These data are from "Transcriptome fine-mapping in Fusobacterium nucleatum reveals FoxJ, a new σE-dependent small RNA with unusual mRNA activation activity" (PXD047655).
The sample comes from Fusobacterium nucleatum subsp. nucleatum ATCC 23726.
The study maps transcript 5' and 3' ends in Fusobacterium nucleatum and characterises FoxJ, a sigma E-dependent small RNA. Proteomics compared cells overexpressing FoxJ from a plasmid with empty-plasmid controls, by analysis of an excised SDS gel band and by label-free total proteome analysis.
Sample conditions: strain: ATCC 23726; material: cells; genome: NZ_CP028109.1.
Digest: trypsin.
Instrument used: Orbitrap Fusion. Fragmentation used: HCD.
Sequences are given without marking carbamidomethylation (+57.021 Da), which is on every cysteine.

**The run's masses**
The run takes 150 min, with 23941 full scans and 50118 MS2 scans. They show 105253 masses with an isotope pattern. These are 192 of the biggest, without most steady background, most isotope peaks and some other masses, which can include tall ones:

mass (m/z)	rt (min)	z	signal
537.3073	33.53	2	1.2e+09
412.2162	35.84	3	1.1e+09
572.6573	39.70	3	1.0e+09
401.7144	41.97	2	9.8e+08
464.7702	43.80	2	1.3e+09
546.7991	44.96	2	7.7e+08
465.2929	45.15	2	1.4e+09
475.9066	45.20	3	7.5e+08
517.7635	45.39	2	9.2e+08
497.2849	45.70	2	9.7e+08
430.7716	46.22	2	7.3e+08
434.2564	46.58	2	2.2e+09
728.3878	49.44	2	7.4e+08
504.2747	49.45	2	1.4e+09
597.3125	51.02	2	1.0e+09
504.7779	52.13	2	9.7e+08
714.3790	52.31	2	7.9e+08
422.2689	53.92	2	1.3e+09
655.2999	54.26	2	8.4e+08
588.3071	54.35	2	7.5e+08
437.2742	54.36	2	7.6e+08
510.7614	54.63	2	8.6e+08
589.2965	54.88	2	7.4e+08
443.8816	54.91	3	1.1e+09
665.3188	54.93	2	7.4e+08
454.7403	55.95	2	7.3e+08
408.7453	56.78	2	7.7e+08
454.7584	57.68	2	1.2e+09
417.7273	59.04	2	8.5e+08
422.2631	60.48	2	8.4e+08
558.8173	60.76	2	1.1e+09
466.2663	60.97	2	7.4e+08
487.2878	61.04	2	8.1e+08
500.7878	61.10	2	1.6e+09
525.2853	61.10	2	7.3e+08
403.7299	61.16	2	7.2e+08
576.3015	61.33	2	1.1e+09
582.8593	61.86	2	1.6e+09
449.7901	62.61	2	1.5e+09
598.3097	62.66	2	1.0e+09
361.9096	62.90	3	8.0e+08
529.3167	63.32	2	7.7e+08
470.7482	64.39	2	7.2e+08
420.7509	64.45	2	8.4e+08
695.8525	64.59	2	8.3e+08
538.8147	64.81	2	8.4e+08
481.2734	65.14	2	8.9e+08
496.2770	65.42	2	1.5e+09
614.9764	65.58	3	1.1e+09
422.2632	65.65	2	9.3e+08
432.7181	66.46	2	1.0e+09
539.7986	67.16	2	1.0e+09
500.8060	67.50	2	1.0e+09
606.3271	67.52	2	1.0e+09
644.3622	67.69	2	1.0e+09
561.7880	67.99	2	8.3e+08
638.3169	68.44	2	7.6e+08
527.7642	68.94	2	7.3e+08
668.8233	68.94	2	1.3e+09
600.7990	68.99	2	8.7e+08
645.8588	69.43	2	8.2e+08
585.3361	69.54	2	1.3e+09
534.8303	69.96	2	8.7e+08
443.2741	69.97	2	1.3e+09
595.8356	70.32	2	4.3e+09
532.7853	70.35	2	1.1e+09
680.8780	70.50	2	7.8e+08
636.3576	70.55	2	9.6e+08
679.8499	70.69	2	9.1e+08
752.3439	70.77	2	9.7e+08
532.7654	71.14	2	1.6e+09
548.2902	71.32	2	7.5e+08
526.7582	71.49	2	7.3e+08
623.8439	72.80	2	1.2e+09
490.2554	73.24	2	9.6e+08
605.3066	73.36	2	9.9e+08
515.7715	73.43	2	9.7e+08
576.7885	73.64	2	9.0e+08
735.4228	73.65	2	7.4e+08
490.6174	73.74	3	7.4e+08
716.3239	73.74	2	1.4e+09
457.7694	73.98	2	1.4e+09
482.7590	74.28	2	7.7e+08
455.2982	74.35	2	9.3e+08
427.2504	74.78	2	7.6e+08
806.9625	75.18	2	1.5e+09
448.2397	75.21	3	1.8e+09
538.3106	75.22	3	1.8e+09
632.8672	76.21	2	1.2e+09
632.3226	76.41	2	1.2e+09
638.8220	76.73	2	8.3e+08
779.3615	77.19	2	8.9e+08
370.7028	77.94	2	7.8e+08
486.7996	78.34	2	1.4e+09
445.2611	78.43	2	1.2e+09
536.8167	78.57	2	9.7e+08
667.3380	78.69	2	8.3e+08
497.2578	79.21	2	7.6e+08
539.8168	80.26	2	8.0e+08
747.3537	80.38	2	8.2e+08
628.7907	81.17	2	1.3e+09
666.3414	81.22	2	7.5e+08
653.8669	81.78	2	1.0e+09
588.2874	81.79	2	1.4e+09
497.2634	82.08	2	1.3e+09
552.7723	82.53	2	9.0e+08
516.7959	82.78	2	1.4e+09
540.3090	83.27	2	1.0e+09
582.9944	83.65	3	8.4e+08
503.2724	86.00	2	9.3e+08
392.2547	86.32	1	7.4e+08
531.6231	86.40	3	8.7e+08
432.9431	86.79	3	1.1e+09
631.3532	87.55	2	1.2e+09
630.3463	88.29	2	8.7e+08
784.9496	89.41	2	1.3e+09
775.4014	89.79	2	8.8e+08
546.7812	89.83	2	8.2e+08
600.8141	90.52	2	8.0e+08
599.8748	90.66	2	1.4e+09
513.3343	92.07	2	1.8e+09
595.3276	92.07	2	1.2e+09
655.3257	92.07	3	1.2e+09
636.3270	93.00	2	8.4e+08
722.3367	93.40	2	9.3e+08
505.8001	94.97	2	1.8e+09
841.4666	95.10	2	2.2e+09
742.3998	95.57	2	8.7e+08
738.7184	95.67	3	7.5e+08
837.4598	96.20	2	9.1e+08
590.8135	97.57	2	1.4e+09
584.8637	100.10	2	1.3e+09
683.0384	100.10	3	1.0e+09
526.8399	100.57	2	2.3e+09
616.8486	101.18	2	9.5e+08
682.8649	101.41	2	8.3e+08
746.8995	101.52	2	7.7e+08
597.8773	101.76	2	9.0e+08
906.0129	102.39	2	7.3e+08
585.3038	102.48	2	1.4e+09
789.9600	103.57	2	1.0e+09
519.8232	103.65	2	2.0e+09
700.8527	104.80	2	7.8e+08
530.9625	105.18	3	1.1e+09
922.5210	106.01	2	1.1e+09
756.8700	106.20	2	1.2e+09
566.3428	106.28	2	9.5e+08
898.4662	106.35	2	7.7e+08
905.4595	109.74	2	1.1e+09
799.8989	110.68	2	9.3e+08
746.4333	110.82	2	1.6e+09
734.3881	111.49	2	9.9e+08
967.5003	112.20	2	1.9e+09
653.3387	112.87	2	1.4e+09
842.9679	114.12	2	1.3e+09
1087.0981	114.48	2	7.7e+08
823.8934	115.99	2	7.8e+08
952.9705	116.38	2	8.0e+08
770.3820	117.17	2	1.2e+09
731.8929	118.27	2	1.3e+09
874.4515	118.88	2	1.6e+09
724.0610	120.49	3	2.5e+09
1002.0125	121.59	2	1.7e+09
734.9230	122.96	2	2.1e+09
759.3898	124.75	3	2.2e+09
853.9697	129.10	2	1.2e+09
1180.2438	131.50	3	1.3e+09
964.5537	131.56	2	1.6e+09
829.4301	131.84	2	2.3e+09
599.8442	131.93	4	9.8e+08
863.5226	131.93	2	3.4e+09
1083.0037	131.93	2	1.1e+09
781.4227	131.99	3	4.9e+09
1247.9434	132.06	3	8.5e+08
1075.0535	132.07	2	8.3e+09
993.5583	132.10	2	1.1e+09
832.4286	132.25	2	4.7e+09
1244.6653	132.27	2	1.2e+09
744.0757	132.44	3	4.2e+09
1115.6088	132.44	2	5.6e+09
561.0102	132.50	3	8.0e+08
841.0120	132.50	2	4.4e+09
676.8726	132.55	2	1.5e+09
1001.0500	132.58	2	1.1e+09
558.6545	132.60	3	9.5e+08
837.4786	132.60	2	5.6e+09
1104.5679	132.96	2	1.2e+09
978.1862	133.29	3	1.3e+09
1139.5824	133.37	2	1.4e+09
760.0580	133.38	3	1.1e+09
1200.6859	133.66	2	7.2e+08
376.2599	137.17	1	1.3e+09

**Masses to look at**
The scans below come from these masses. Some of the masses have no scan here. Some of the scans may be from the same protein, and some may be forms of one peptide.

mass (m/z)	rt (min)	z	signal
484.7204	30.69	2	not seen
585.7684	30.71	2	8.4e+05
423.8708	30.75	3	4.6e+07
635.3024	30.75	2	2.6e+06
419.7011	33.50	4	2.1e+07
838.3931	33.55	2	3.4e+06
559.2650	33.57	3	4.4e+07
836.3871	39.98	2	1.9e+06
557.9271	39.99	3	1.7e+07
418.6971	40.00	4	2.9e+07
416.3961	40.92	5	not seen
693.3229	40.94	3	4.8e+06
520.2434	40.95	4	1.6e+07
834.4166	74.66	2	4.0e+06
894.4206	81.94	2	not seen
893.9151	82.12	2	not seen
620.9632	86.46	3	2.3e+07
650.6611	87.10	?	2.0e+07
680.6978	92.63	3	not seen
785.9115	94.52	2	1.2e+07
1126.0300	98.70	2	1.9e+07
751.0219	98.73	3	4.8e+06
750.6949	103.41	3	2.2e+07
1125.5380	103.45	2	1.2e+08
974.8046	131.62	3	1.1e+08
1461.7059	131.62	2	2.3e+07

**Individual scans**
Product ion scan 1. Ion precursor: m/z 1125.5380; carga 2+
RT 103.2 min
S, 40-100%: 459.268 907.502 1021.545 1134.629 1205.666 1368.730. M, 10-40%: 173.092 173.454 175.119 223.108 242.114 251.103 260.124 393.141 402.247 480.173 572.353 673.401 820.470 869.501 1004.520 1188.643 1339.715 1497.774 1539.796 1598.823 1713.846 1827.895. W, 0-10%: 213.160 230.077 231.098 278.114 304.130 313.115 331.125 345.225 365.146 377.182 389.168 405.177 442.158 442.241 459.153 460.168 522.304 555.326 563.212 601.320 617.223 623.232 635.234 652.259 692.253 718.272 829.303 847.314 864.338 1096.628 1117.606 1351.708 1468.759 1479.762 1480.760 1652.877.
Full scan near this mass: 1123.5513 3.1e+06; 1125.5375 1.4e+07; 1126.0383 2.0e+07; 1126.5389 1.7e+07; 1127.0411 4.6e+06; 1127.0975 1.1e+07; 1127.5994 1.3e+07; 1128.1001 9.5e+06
Labelled peaks:
175.119,y1
345.225,y3
402.247,y4
459.268,y5
572.353,y6
673.401,y7
820.470,y8
907.502,y9
1021.545,y10
1134.629,y11
1205.666,y12
1368.730,y13
1497.774,y14
1598.823,y15
1713.846,y16
1827.895,y17
173.092,b2
260.124,b3
652.259,b6
442.241,y5-NH3
555.326,y6-NH3
1004.520,y10-NH3
1117.606,y11-NH3
1188.643,y12-NH3
1351.708,y13-NH3
1479.762,y14-H2O
242.114,b3-H2O
405.177,b4-H2O
635.234,b6-NH3
864.338,b8-H2O
223.108,internal SY-CO
230.077,internal ND
231.098,internal TE
251.103,internal SY
278.114,internal YN
313.115,internal NDT-H2O
331.125,internal NDT
365.146,internal SYN
393.141,internal YND
460.168,internal NDTE
480.173,internal SYND
1480.760,y14-H2O M+1
Top hit: TASYNDTEYALNSFTLGGGIR (0.99)

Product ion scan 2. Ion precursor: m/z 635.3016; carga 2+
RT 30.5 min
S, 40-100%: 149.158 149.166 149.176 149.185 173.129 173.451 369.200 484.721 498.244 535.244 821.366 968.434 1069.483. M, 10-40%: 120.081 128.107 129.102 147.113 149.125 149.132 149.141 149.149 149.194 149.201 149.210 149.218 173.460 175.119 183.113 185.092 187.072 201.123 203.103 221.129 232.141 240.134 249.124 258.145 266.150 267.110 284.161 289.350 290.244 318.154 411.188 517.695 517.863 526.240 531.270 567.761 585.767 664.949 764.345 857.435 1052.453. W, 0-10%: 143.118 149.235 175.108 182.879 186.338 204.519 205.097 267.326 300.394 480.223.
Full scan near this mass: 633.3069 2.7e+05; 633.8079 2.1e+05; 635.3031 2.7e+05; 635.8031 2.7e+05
Labelled peaks:
175.119,y1
232.141,y2
369.200,y3
498.244,y4
318.154,y5++
764.345,y6
821.366,y7
411.188,y7++
968.434,y8
484.721,y8++
1069.483,y9
535.244,y9++
585.767,y10++
201.123,b2
1052.453,y9-NH3
526.240,y9-H2O++
183.113,b2-H2O
284.161,b3-H2O
173.129,a2
175.108,internal TT-CO
185.092,internal TT-H2O
187.072,internal GE
203.103,internal TT
205.097,internal FG
221.129,internal TF-CO
249.124,internal TF
267.110,internal EH
120.081,imm F
Top hit: VTTFGEHEHGR (0.99)

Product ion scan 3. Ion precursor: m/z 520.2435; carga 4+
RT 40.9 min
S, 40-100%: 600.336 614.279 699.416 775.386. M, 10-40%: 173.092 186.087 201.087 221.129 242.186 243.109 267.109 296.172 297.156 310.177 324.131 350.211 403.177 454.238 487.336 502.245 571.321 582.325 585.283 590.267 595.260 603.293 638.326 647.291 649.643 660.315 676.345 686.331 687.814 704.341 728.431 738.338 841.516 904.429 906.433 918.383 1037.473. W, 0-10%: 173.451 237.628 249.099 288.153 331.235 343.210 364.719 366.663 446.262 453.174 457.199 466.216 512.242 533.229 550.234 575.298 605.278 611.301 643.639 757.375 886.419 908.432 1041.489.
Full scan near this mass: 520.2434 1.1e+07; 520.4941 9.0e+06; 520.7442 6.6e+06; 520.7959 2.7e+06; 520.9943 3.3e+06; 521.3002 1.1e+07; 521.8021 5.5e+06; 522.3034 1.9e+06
Labelled peaks:
310.177,y2
638.326,y5
775.386,y6
904.429,y7
1041.489,y8
614.279,y10++
687.814,y11++
738.338,y12++
611.301,y15+++
649.643,y16+++
403.177,b3
502.245,b4
603.293,b5
704.341,b6
908.432,b8
1037.473,b9
590.267,b15+++
757.375,y6-H2O
886.419,y7-H2O
512.242,y8-H2O++
605.278,y10-H2O++
585.283,b5-H2O
686.331,b6-H2O
575.298,a5
676.345,a6
249.099,internal EH-H2O
267.109,internal EH
324.131,internal GEH
453.174,internal GEHE
466.216,internal HGRD
Top hit: MDRVTTFGEHEHGRDYK (0.99)

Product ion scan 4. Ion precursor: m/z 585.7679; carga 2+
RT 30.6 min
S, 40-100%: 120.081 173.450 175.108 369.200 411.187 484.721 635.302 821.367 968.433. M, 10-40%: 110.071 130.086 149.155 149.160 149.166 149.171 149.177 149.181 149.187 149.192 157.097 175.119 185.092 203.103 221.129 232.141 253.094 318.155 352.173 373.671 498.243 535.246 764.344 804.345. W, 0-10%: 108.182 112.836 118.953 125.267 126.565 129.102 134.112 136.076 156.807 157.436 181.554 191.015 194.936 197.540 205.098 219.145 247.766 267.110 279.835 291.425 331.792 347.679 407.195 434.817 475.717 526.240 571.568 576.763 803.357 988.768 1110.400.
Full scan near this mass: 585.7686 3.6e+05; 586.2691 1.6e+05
Relative to scan 2, this peptide measures about 99.07 Da lighter. Shared peaks include that scan's y4, y5++, y6, y7, y7++, y8, y8++ and y9++.
Labelled peaks:
175.119,y1
232.141,y2
369.200,y3
498.243,y4
635.302,y5
318.155,y5++
764.344,y6
821.367,y7
411.187,y7++
968.433,y8
484.721,y8++
535.246,y9++
203.103,b2
407.195,b4
352.173,y3-NH3
373.671,y6-H2O++
803.357,y7-H2O
804.345,y7-NH3
475.717,y8-H2O++
526.240,y9-H2O++
185.092,b2-H2O
175.108,a2
576.763,p-H2O++
205.098,internal FG
267.110,internal EH
110.071,imm H
120.081,imm F
Top hit: TTFGEHEHGR (0.99)

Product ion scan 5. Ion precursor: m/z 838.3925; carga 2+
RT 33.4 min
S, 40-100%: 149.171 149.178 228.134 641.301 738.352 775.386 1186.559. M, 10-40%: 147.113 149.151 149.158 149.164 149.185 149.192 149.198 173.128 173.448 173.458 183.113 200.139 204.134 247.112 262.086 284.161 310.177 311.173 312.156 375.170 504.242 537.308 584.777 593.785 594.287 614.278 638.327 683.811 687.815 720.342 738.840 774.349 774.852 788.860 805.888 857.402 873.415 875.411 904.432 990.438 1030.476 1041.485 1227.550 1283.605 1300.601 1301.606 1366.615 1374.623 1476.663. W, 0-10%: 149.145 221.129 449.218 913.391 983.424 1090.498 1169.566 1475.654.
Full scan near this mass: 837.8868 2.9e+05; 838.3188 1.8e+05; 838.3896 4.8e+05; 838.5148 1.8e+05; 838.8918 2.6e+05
Relative to scan 3, this peptide measures about 402.17 Da lighter. Shared peaks include that scan's y2, y5, y6, y7, y8, y10++ and y11++.
Labelled peaks:
147.113,y1
310.177,y2
638.327,y5
775.386,y6
904.432,y7
1041.485,y8
1227.550,y10
614.278,y10++
1374.623,y11
687.815,y11++
1475.654,y12
788.860,y13++
1366.615,b12
683.811,b12++
183.113,b2-H2O
284.161,b3-H2O
173.128,a2
1476.663,y12 M+1
Top hit: VTTFGEHEHGRDYK (0.99)

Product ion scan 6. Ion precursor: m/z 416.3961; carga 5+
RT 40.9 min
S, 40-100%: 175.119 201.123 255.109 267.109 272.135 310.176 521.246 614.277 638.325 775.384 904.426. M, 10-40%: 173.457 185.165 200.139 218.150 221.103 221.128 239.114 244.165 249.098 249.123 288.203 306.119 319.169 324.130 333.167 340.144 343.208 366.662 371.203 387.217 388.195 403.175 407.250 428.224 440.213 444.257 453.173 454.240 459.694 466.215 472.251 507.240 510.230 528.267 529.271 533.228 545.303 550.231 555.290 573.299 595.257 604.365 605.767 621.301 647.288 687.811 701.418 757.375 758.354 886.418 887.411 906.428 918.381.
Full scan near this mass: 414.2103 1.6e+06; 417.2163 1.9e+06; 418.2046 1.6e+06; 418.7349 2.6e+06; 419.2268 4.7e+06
The same neutral mass as scan 3, at another charge and at about the same time. Shared peaks include scan 3's b3, y2, y5, y6, y7, y10++ and y11++.
Labelled peaks:
310.176,y2
638.325,y5
775.384,y6
388.195,y6++
904.426,y7
521.246,y8++
614.277,y10++
687.811,y11++
403.175,b3
621.301,y5-NH3
757.375,y6-H2O
758.354,y6-NH3
886.418,y7-H2O
605.767,y10-NH3++
510.230,b9-H2O++
306.119,internal GEH-H2O
324.130,internal GEH
371.203,internal DRV
453.173,internal GEHE
466.215,internal HGRD
472.251,internal DRVT
Top hit: MDRVTTFGEHEHGRDYK (0.99)

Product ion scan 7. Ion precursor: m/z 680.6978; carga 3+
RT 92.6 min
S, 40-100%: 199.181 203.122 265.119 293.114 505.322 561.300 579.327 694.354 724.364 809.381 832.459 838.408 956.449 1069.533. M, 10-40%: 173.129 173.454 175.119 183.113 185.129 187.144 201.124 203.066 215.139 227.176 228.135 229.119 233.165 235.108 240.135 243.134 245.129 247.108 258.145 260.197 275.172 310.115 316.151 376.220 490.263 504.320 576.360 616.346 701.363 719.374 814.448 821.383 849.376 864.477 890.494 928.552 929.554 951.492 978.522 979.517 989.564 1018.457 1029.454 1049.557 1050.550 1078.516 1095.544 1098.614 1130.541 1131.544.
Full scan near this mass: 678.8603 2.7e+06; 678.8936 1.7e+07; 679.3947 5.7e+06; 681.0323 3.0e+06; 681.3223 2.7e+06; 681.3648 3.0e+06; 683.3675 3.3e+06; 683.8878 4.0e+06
Labelled peaks:
275.172,y3
376.220,y4
490.263,y5
561.300,y6
724.364,y7
838.408,y8
951.492,y9
1095.544,y11
228.135,b2
719.374,b6
832.459,b7
201.124,y2-NH3
258.145,y3-NH3
821.383,y8-NH3
1078.516,y11-NH3
701.363,b6-H2O
814.448,b7-H2O
Top hit: LNDKFTLIGSLNYANTGAK (0.99)

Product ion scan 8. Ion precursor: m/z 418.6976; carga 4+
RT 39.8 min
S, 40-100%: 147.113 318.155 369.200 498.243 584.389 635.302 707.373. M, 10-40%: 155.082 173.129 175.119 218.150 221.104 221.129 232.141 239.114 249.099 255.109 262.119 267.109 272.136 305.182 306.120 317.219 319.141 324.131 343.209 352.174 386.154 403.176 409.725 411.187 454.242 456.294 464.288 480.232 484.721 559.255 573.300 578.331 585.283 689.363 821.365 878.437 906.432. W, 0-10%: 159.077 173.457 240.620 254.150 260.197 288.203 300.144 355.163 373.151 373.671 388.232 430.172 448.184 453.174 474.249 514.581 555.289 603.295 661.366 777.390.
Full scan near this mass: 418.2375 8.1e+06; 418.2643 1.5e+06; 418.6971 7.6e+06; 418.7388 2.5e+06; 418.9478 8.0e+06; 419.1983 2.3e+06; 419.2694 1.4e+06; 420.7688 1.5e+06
Against scan 2, the neutral mass is about 402.17 Da heavier. Shared peaks include that scan's y1, y2, y3, y4, y5++, y7, y7++ and y8++. Shifted by that mass: that scan's b2 to 603.295 (b5 here).
Labelled peaks:
175.119,y1
232.141,y2
369.200,y3
498.243,y4
635.302,y5
318.155,y5++
821.365,y7
411.187,y7++
484.721,y8++
403.176,b3
603.295,b5
352.174,y3-NH3
480.232,y4-H2O
240.620,y4-H2O++
373.671,y6-H2O++
386.154,b3-NH3
585.283,b5-H2O
239.114,internal EH-CO
249.099,internal EH-H2O
267.109,internal EH
272.136,internal DR
306.120,internal GEH-H2O
324.131,internal GEH
453.174,internal GEHE
Top hit: MDRVTTFGEHEHGR (0.99)

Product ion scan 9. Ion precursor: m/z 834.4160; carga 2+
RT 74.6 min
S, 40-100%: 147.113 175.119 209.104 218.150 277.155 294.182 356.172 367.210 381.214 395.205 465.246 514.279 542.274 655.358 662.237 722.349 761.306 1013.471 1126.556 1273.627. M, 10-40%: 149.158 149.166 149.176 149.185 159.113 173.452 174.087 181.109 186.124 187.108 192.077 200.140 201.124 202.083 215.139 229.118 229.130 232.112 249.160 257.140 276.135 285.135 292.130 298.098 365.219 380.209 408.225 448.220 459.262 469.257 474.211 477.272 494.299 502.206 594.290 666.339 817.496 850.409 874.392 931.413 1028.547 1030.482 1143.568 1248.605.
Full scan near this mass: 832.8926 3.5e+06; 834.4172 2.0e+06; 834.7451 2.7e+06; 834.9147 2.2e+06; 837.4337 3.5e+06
Labelled peaks:
147.113,y1
294.182,y2
408.225,y3
465.246,y4
594.290,y5
722.349,y7
850.409,y8
1013.471,y9
1126.556,y10
1273.627,y11
187.108,b2
395.205,b4
542.274,b5
655.358,b6
277.155,y2-NH3
448.220,y4-NH3
159.113,a2
367.210,a4
514.279,a5
356.172,internal AHF
469.257,internal AHFI
Top hit: SVAHFIYQGAEGNFK (0.99)

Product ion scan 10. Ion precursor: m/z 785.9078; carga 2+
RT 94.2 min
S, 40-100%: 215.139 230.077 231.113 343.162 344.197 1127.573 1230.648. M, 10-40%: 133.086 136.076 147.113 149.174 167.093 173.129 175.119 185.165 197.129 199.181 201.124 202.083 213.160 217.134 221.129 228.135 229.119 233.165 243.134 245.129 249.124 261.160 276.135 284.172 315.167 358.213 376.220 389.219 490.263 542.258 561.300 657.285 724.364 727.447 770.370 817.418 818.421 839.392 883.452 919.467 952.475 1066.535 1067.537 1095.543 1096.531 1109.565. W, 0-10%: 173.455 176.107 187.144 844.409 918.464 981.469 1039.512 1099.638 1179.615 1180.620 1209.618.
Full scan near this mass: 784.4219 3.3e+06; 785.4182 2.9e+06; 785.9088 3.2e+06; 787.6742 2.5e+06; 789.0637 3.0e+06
Labelled peaks:
147.113,y1
376.220,y4
839.392,y8
952.475,y9
1039.512,y10
1096.531,y11
1209.618,y12
249.124,b2
201.124,y2-NH3
358.213,y4-H2O
231.113,b2-H2O
344.197,b3-H2O
221.129,a2
315.167,internal SIN
136.076,imm Y
Top hit: FTLIGSINYADTGAK (0.99)

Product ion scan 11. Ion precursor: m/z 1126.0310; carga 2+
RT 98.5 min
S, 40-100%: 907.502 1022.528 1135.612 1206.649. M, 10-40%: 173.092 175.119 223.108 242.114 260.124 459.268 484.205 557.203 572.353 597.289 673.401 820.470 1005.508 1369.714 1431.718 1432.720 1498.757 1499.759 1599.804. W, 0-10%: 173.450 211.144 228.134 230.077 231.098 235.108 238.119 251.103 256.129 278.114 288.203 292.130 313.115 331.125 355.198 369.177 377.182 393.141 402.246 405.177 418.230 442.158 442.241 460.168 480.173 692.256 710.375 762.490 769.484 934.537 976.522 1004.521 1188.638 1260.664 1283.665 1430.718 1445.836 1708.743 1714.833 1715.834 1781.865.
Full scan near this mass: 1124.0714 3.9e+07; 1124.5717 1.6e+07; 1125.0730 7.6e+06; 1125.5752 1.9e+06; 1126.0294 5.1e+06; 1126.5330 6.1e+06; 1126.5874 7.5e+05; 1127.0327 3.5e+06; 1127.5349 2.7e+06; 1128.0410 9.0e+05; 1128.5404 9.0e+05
Relative to scan 1, this peptide measures about 0.99 Da heavier. The peaks in common include that scan's b3, y1, y4, y5, y6, y7, y8 and y9. Moved by the same mass: that scan's y10 to 1022.528, y11 to 1135.612, y12 to 1206.649, y13 to 1369.714, y14 to 1498.757.
Labelled peaks:
175.119,y1
288.203,y2
402.246,y4
459.268,y5
572.353,y6
673.401,y7
820.470,y8
907.502,y9
1022.528,y10
1135.612,y11
1206.649,y12
1369.714,y13
1498.757,y14
1599.804,y15
1714.833,y16
173.092,b2
260.124,b3
442.241,y5-NH3
1004.521,y10-H2O
1005.508,y10-NH3
1188.638,y12-H2O
242.114,b3-H2O
405.177,b4-H2O
223.108,internal SY-CO
228.134,internal LGG
230.077,internal ND
231.098,internal TE
235.108,internal YA
251.103,internal SY
278.114,internal YN
313.115,internal NDT-H2O
331.125,internal NDT
393.141,internal YND
460.168,internal NDTE
480.173,internal SYND
1499.759,y14 M+1
1715.834,y16 M+1
Top hit: TASYNDTEYALN(deam)SFTLGGGIR (0.99)

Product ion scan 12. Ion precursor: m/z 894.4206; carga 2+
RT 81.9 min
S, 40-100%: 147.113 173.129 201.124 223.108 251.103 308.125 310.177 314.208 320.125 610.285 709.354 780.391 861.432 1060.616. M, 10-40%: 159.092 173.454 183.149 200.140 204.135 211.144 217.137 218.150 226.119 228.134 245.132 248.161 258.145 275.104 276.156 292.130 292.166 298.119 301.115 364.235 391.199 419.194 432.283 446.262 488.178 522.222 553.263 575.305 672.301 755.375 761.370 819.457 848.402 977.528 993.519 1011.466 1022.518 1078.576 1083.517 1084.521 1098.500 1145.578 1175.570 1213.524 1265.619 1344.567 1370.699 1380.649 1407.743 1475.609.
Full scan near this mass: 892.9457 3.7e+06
Labelled peaks:
147.113,y1
310.177,y2
553.263,y4
610.285,y5
709.354,y6
780.391,y7
1022.518,y9
1265.619,y11
1380.649,y12
522.222,b4
292.166,y2-H2O
251.103,a2
228.134,internal AVG
301.115,internal GNE
488.178,internal N(deam)GWE
159.092,imm W
Top hit: DYKN(deam)GWEIAVGNEYK picked at isotope +1 (0.90)

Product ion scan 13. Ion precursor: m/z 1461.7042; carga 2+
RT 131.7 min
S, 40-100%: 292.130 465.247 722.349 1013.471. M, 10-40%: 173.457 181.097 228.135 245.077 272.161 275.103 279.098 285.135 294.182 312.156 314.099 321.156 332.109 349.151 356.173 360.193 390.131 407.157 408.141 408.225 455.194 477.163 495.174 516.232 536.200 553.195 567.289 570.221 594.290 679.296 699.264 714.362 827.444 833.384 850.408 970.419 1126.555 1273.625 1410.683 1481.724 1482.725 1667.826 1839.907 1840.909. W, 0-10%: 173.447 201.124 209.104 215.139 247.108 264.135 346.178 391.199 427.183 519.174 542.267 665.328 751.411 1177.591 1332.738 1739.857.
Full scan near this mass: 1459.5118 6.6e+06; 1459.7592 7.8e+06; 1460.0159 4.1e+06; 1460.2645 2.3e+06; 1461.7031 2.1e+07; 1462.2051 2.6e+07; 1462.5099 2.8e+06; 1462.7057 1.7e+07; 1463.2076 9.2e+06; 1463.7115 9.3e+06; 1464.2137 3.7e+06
Against scan 9, the neutral mass is about 1254.58 Da heavier. Recurring here: that scan's y3, y4, y5, y7, y8, y9, y10 and y11.
Labelled peaks:
294.182,y2
408.225,y3
465.247,y4
594.290,y5
665.328,y6
722.349,y7
850.408,y8
1013.471,y9
1126.555,y10
1273.625,y11
1410.683,y12
1481.724,y13
1667.826,y15
1839.907,y17
292.130,b2
455.194,b3
570.221,b4
699.264,b5
970.419,b8
391.199,y3-NH3
833.384,y8-NH3
275.103,b2-NH3
553.195,b4-NH3
264.135,a2
201.124,internal SL
209.104,internal AH
215.139,internal IT
245.077,internal DE
272.161,internal SLA
279.098,internal YD
285.135,internal HF
314.099,internal DES-H2O
332.109,internal DES
349.151,internal YQG
356.173,internal AHF
390.131,internal YDE-H2O
407.157,internal QYD
408.141,internal YDE
495.174,internal YDES
536.200,internal QYDE
1482.725,y13 M+1
1840.909,y17 M+1
Top hit: YQYDESLAITASVAHFIYQGAEGNFK (0.99)

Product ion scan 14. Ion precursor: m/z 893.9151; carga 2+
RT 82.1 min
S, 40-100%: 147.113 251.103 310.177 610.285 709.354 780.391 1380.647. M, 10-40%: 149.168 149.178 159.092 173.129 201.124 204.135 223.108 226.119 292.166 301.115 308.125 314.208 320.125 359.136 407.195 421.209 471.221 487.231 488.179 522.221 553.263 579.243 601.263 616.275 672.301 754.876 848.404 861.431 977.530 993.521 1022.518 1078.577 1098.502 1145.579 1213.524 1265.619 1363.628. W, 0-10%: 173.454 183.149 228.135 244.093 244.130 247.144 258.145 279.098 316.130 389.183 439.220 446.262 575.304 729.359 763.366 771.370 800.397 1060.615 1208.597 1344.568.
Labelled peaks:
147.113,y1
310.177,y2
439.220,y3
553.263,y4
610.285,y5
709.354,y6
780.391,y7
1022.518,y9
1208.597,y10
1265.619,y11
1380.647,y12
754.876,y13++
279.098,b2
407.195,b3
522.221,b4
579.243,b5
292.166,y2-H2O
421.209,y3-H2O
763.366,y7-NH3
1363.628,y12-NH3
389.183,b3-H2O
251.103,a2
228.135,internal AVG
244.093,internal NE
244.130,internal KN(deam)
301.115,internal GNE
316.130,internal WE
359.136,internal N(deam)GW
487.231,internal KN(deam)GW
488.179,internal N(deam)GWE
159.092,imm W
Top hit: DYKN(deam)GWEIAVGNEYK (0.99)

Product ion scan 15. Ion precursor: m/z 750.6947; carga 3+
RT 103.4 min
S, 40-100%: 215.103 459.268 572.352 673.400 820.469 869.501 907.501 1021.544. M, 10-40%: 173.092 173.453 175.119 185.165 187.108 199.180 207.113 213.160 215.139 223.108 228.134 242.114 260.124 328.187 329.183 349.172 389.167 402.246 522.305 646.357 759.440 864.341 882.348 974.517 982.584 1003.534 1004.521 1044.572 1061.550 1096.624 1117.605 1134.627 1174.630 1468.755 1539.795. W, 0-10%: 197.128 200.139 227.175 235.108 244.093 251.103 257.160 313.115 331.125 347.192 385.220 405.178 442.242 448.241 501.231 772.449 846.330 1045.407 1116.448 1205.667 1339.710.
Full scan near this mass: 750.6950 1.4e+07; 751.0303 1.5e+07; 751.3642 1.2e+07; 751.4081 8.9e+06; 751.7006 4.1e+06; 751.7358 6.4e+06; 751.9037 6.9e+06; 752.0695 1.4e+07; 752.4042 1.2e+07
Same neutral mass as scan 1, at another charge and at about the same time. Shared peaks include that scan's y5, y6, y7, y8, y9, y10, y11 and y12.
Labelled peaks:
175.119,y1
402.246,y4
459.268,y5
572.352,y6
673.400,y7
820.469,y8
907.501,y9
1021.544,y10
1134.627,y11
1205.667,y12
173.092,b2
260.124,b3
882.348,b8
1045.407,b9
1116.448,b10
385.220,y4-NH3
442.242,y5-NH3
1003.534,y10-H2O
1004.521,y10-NH3
1117.605,y11-NH3
242.114,b3-H2O
405.178,b4-H2O
864.341,b8-H2O
197.128,internal TL-H2O
200.139,internal LN-CO
207.113,internal YA-CO
215.139,internal TL
223.108,internal SY-CO
228.134,internal LN
235.108,internal YA
251.103,internal SY
313.115,internal NDT-H2O
329.183,internal TLGG
331.125,internal NDT
Top hit: TASYNDTEYALNSFTLGGGIR (0.99)
Probable co-eluting peptide: ELSQDAVLWIEAK, charge 2, m/z 751.40; its peaks: y3 347.192, y5 646.357, y6 759.440, y9 1044.572

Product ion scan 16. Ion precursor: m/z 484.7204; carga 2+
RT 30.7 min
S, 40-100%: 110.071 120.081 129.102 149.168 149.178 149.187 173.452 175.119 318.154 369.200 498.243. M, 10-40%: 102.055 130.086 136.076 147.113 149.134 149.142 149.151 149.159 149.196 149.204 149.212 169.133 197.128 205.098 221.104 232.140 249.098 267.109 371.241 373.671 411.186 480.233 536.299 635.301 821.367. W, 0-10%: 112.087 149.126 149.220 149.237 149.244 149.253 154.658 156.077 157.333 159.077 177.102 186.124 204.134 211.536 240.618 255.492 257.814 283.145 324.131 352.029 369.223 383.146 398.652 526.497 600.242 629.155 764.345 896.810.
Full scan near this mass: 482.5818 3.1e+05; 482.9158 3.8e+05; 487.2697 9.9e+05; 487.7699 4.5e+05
Compared with scan 4, this peptide measures about 202.10 Da lighter. The peaks in common include scan 4's y2, y3, y4, y5, y5++, y6, y7 and y7++. Moved by the same mass: scan 4's b4 to 205.098 (b2 here).
Labelled peaks:
175.119,y1
232.140,y2
369.200,y3
498.243,y4
635.301,y5
318.154,y5++
764.345,y6
821.367,y7
411.186,y7++
205.098,b2
600.242,b5
480.233,y4-H2O
240.618,y4-H2O++
373.671,y6-H2O++
177.102,a2
249.098,internal EH-H2O
267.109,internal EH
324.131,internal GEH
102.055,imm E
110.071,imm H
112.087,imm R-NH3
120.081,imm F
Top hit: FGEHEHGR (0.99)

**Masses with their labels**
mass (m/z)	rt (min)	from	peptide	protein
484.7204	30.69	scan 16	FGEHEHGR	Outer membrane protein transport protein, Ompp1/FadL/TodX family (D5RA45)
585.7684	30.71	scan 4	TTFGEHEHGR	Outer membrane protein transport protein, Ompp1/FadL/TodX family (D5RA45)
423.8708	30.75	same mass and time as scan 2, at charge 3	VTTFGEHEHGR	Outer membrane protein transport protein, Ompp1/FadL/TodX family (D5RA45)
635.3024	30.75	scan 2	VTTFGEHEHGR	Outer membrane protein transport protein, Ompp1/FadL/TodX family (D5RA45)
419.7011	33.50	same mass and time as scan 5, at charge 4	VTTFGEHEHGRDYK	Outer membrane protein transport protein, Ompp1/FadL/TodX family (D5RA45)
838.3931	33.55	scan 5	VTTFGEHEHGRDYK	Outer membrane protein transport protein, Ompp1/FadL/TodX family (D5RA45)
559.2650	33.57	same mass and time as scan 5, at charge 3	VTTFGEHEHGRDYK	Outer membrane protein transport protein, Ompp1/FadL/TodX family (D5RA45)
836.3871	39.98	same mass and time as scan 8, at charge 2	MDRVTTFGEHEHGR	Outer membrane protein transport protein, Ompp1/FadL/TodX family (D5RA45)
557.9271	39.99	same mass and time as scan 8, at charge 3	MDRVTTFGEHEHGR	Outer membrane protein transport protein, Ompp1/FadL/TodX family (D5RA45)
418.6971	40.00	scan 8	MDRVTTFGEHEHGR	Outer membrane protein transport protein, Ompp1/FadL/TodX family (D5RA45)
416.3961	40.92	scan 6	MDRVTTFGEHEHGRDYK	Outer membrane protein transport protein, Ompp1/FadL/TodX family (D5RA45)
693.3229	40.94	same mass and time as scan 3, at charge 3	MDRVTTFGEHEHGRDYK	Outer membrane protein transport protein, Ompp1/FadL/TodX family (D5RA45)
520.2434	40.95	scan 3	MDRVTTFGEHEHGRDYK	Outer membrane protein transport protein, Ompp1/FadL/TodX family (D5RA45)
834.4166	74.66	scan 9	SVAHFIYQGAEGNFK	Outer membrane protein transport protein, Ompp1/FadL/TodX family (D5RA45)
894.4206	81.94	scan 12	DYKN(deam)GWEIAVGNEYK picked at isotope +1	Outer membrane protein transport protein, Ompp1/FadL/TodX family (D5RA45)
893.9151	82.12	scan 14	DYKN(deam)GWEIAVGNEYK	Outer membrane protein transport protein, Ompp1/FadL/TodX family (D5RA45)
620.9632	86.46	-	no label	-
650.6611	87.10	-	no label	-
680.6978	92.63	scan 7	LNDKFTLIGSLNYANTGAK	Outer membrane protein transport protein, Ompp1/FadL/TodX family (D5RA45)
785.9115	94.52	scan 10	FTLIGSINYADTGAK	Outer membrane protein transport protein, Ompp1/FadL/TodX family (D5RA45) (or a close relative)
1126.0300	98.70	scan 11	TASYNDTEYALN(deam)SFTLGGGIR	Outer membrane protein transport protein, Ompp1/FadL/TodX family (D5RA45)
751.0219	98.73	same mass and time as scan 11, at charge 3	TASYNDTEYALN(deam)SFTLGGGIR	Outer membrane protein transport protein, Ompp1/FadL/TodX family (D5RA45)
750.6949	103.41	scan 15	TASYNDTEYALNSFTLGGGIR	Outer membrane protein transport protein, Ompp1/FadL/TodX family (D5RA45)
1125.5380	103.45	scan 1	TASYNDTEYALNSFTLGGGIR	Outer membrane protein transport protein, Ompp1/FadL/TodX family (D5RA45)
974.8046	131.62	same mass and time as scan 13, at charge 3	YQYDESLAITASVAHFIYQGAEGNFK	Outer membrane protein transport protein, Ompp1/FadL/TodX family (D5RA45)
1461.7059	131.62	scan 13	YQYDESLAITASVAHFIYQGAEGNFK	Outer membrane protein transport protein, Ompp1/FadL/TodX family (D5RA45)

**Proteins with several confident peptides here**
- Scans 1, 2, 3, 4, 5, 6, 7, 8, 9, 10, 11, 12, 13, 14, 15 and 16: 12 peptides of Outer membrane protein transport protein, Ompp1/FadL/TodX family (HMPREF0397_0080, D5RA45). These scans cover residues 363-457 of its 483 residues. 1 of the peptides could also come from a close relative.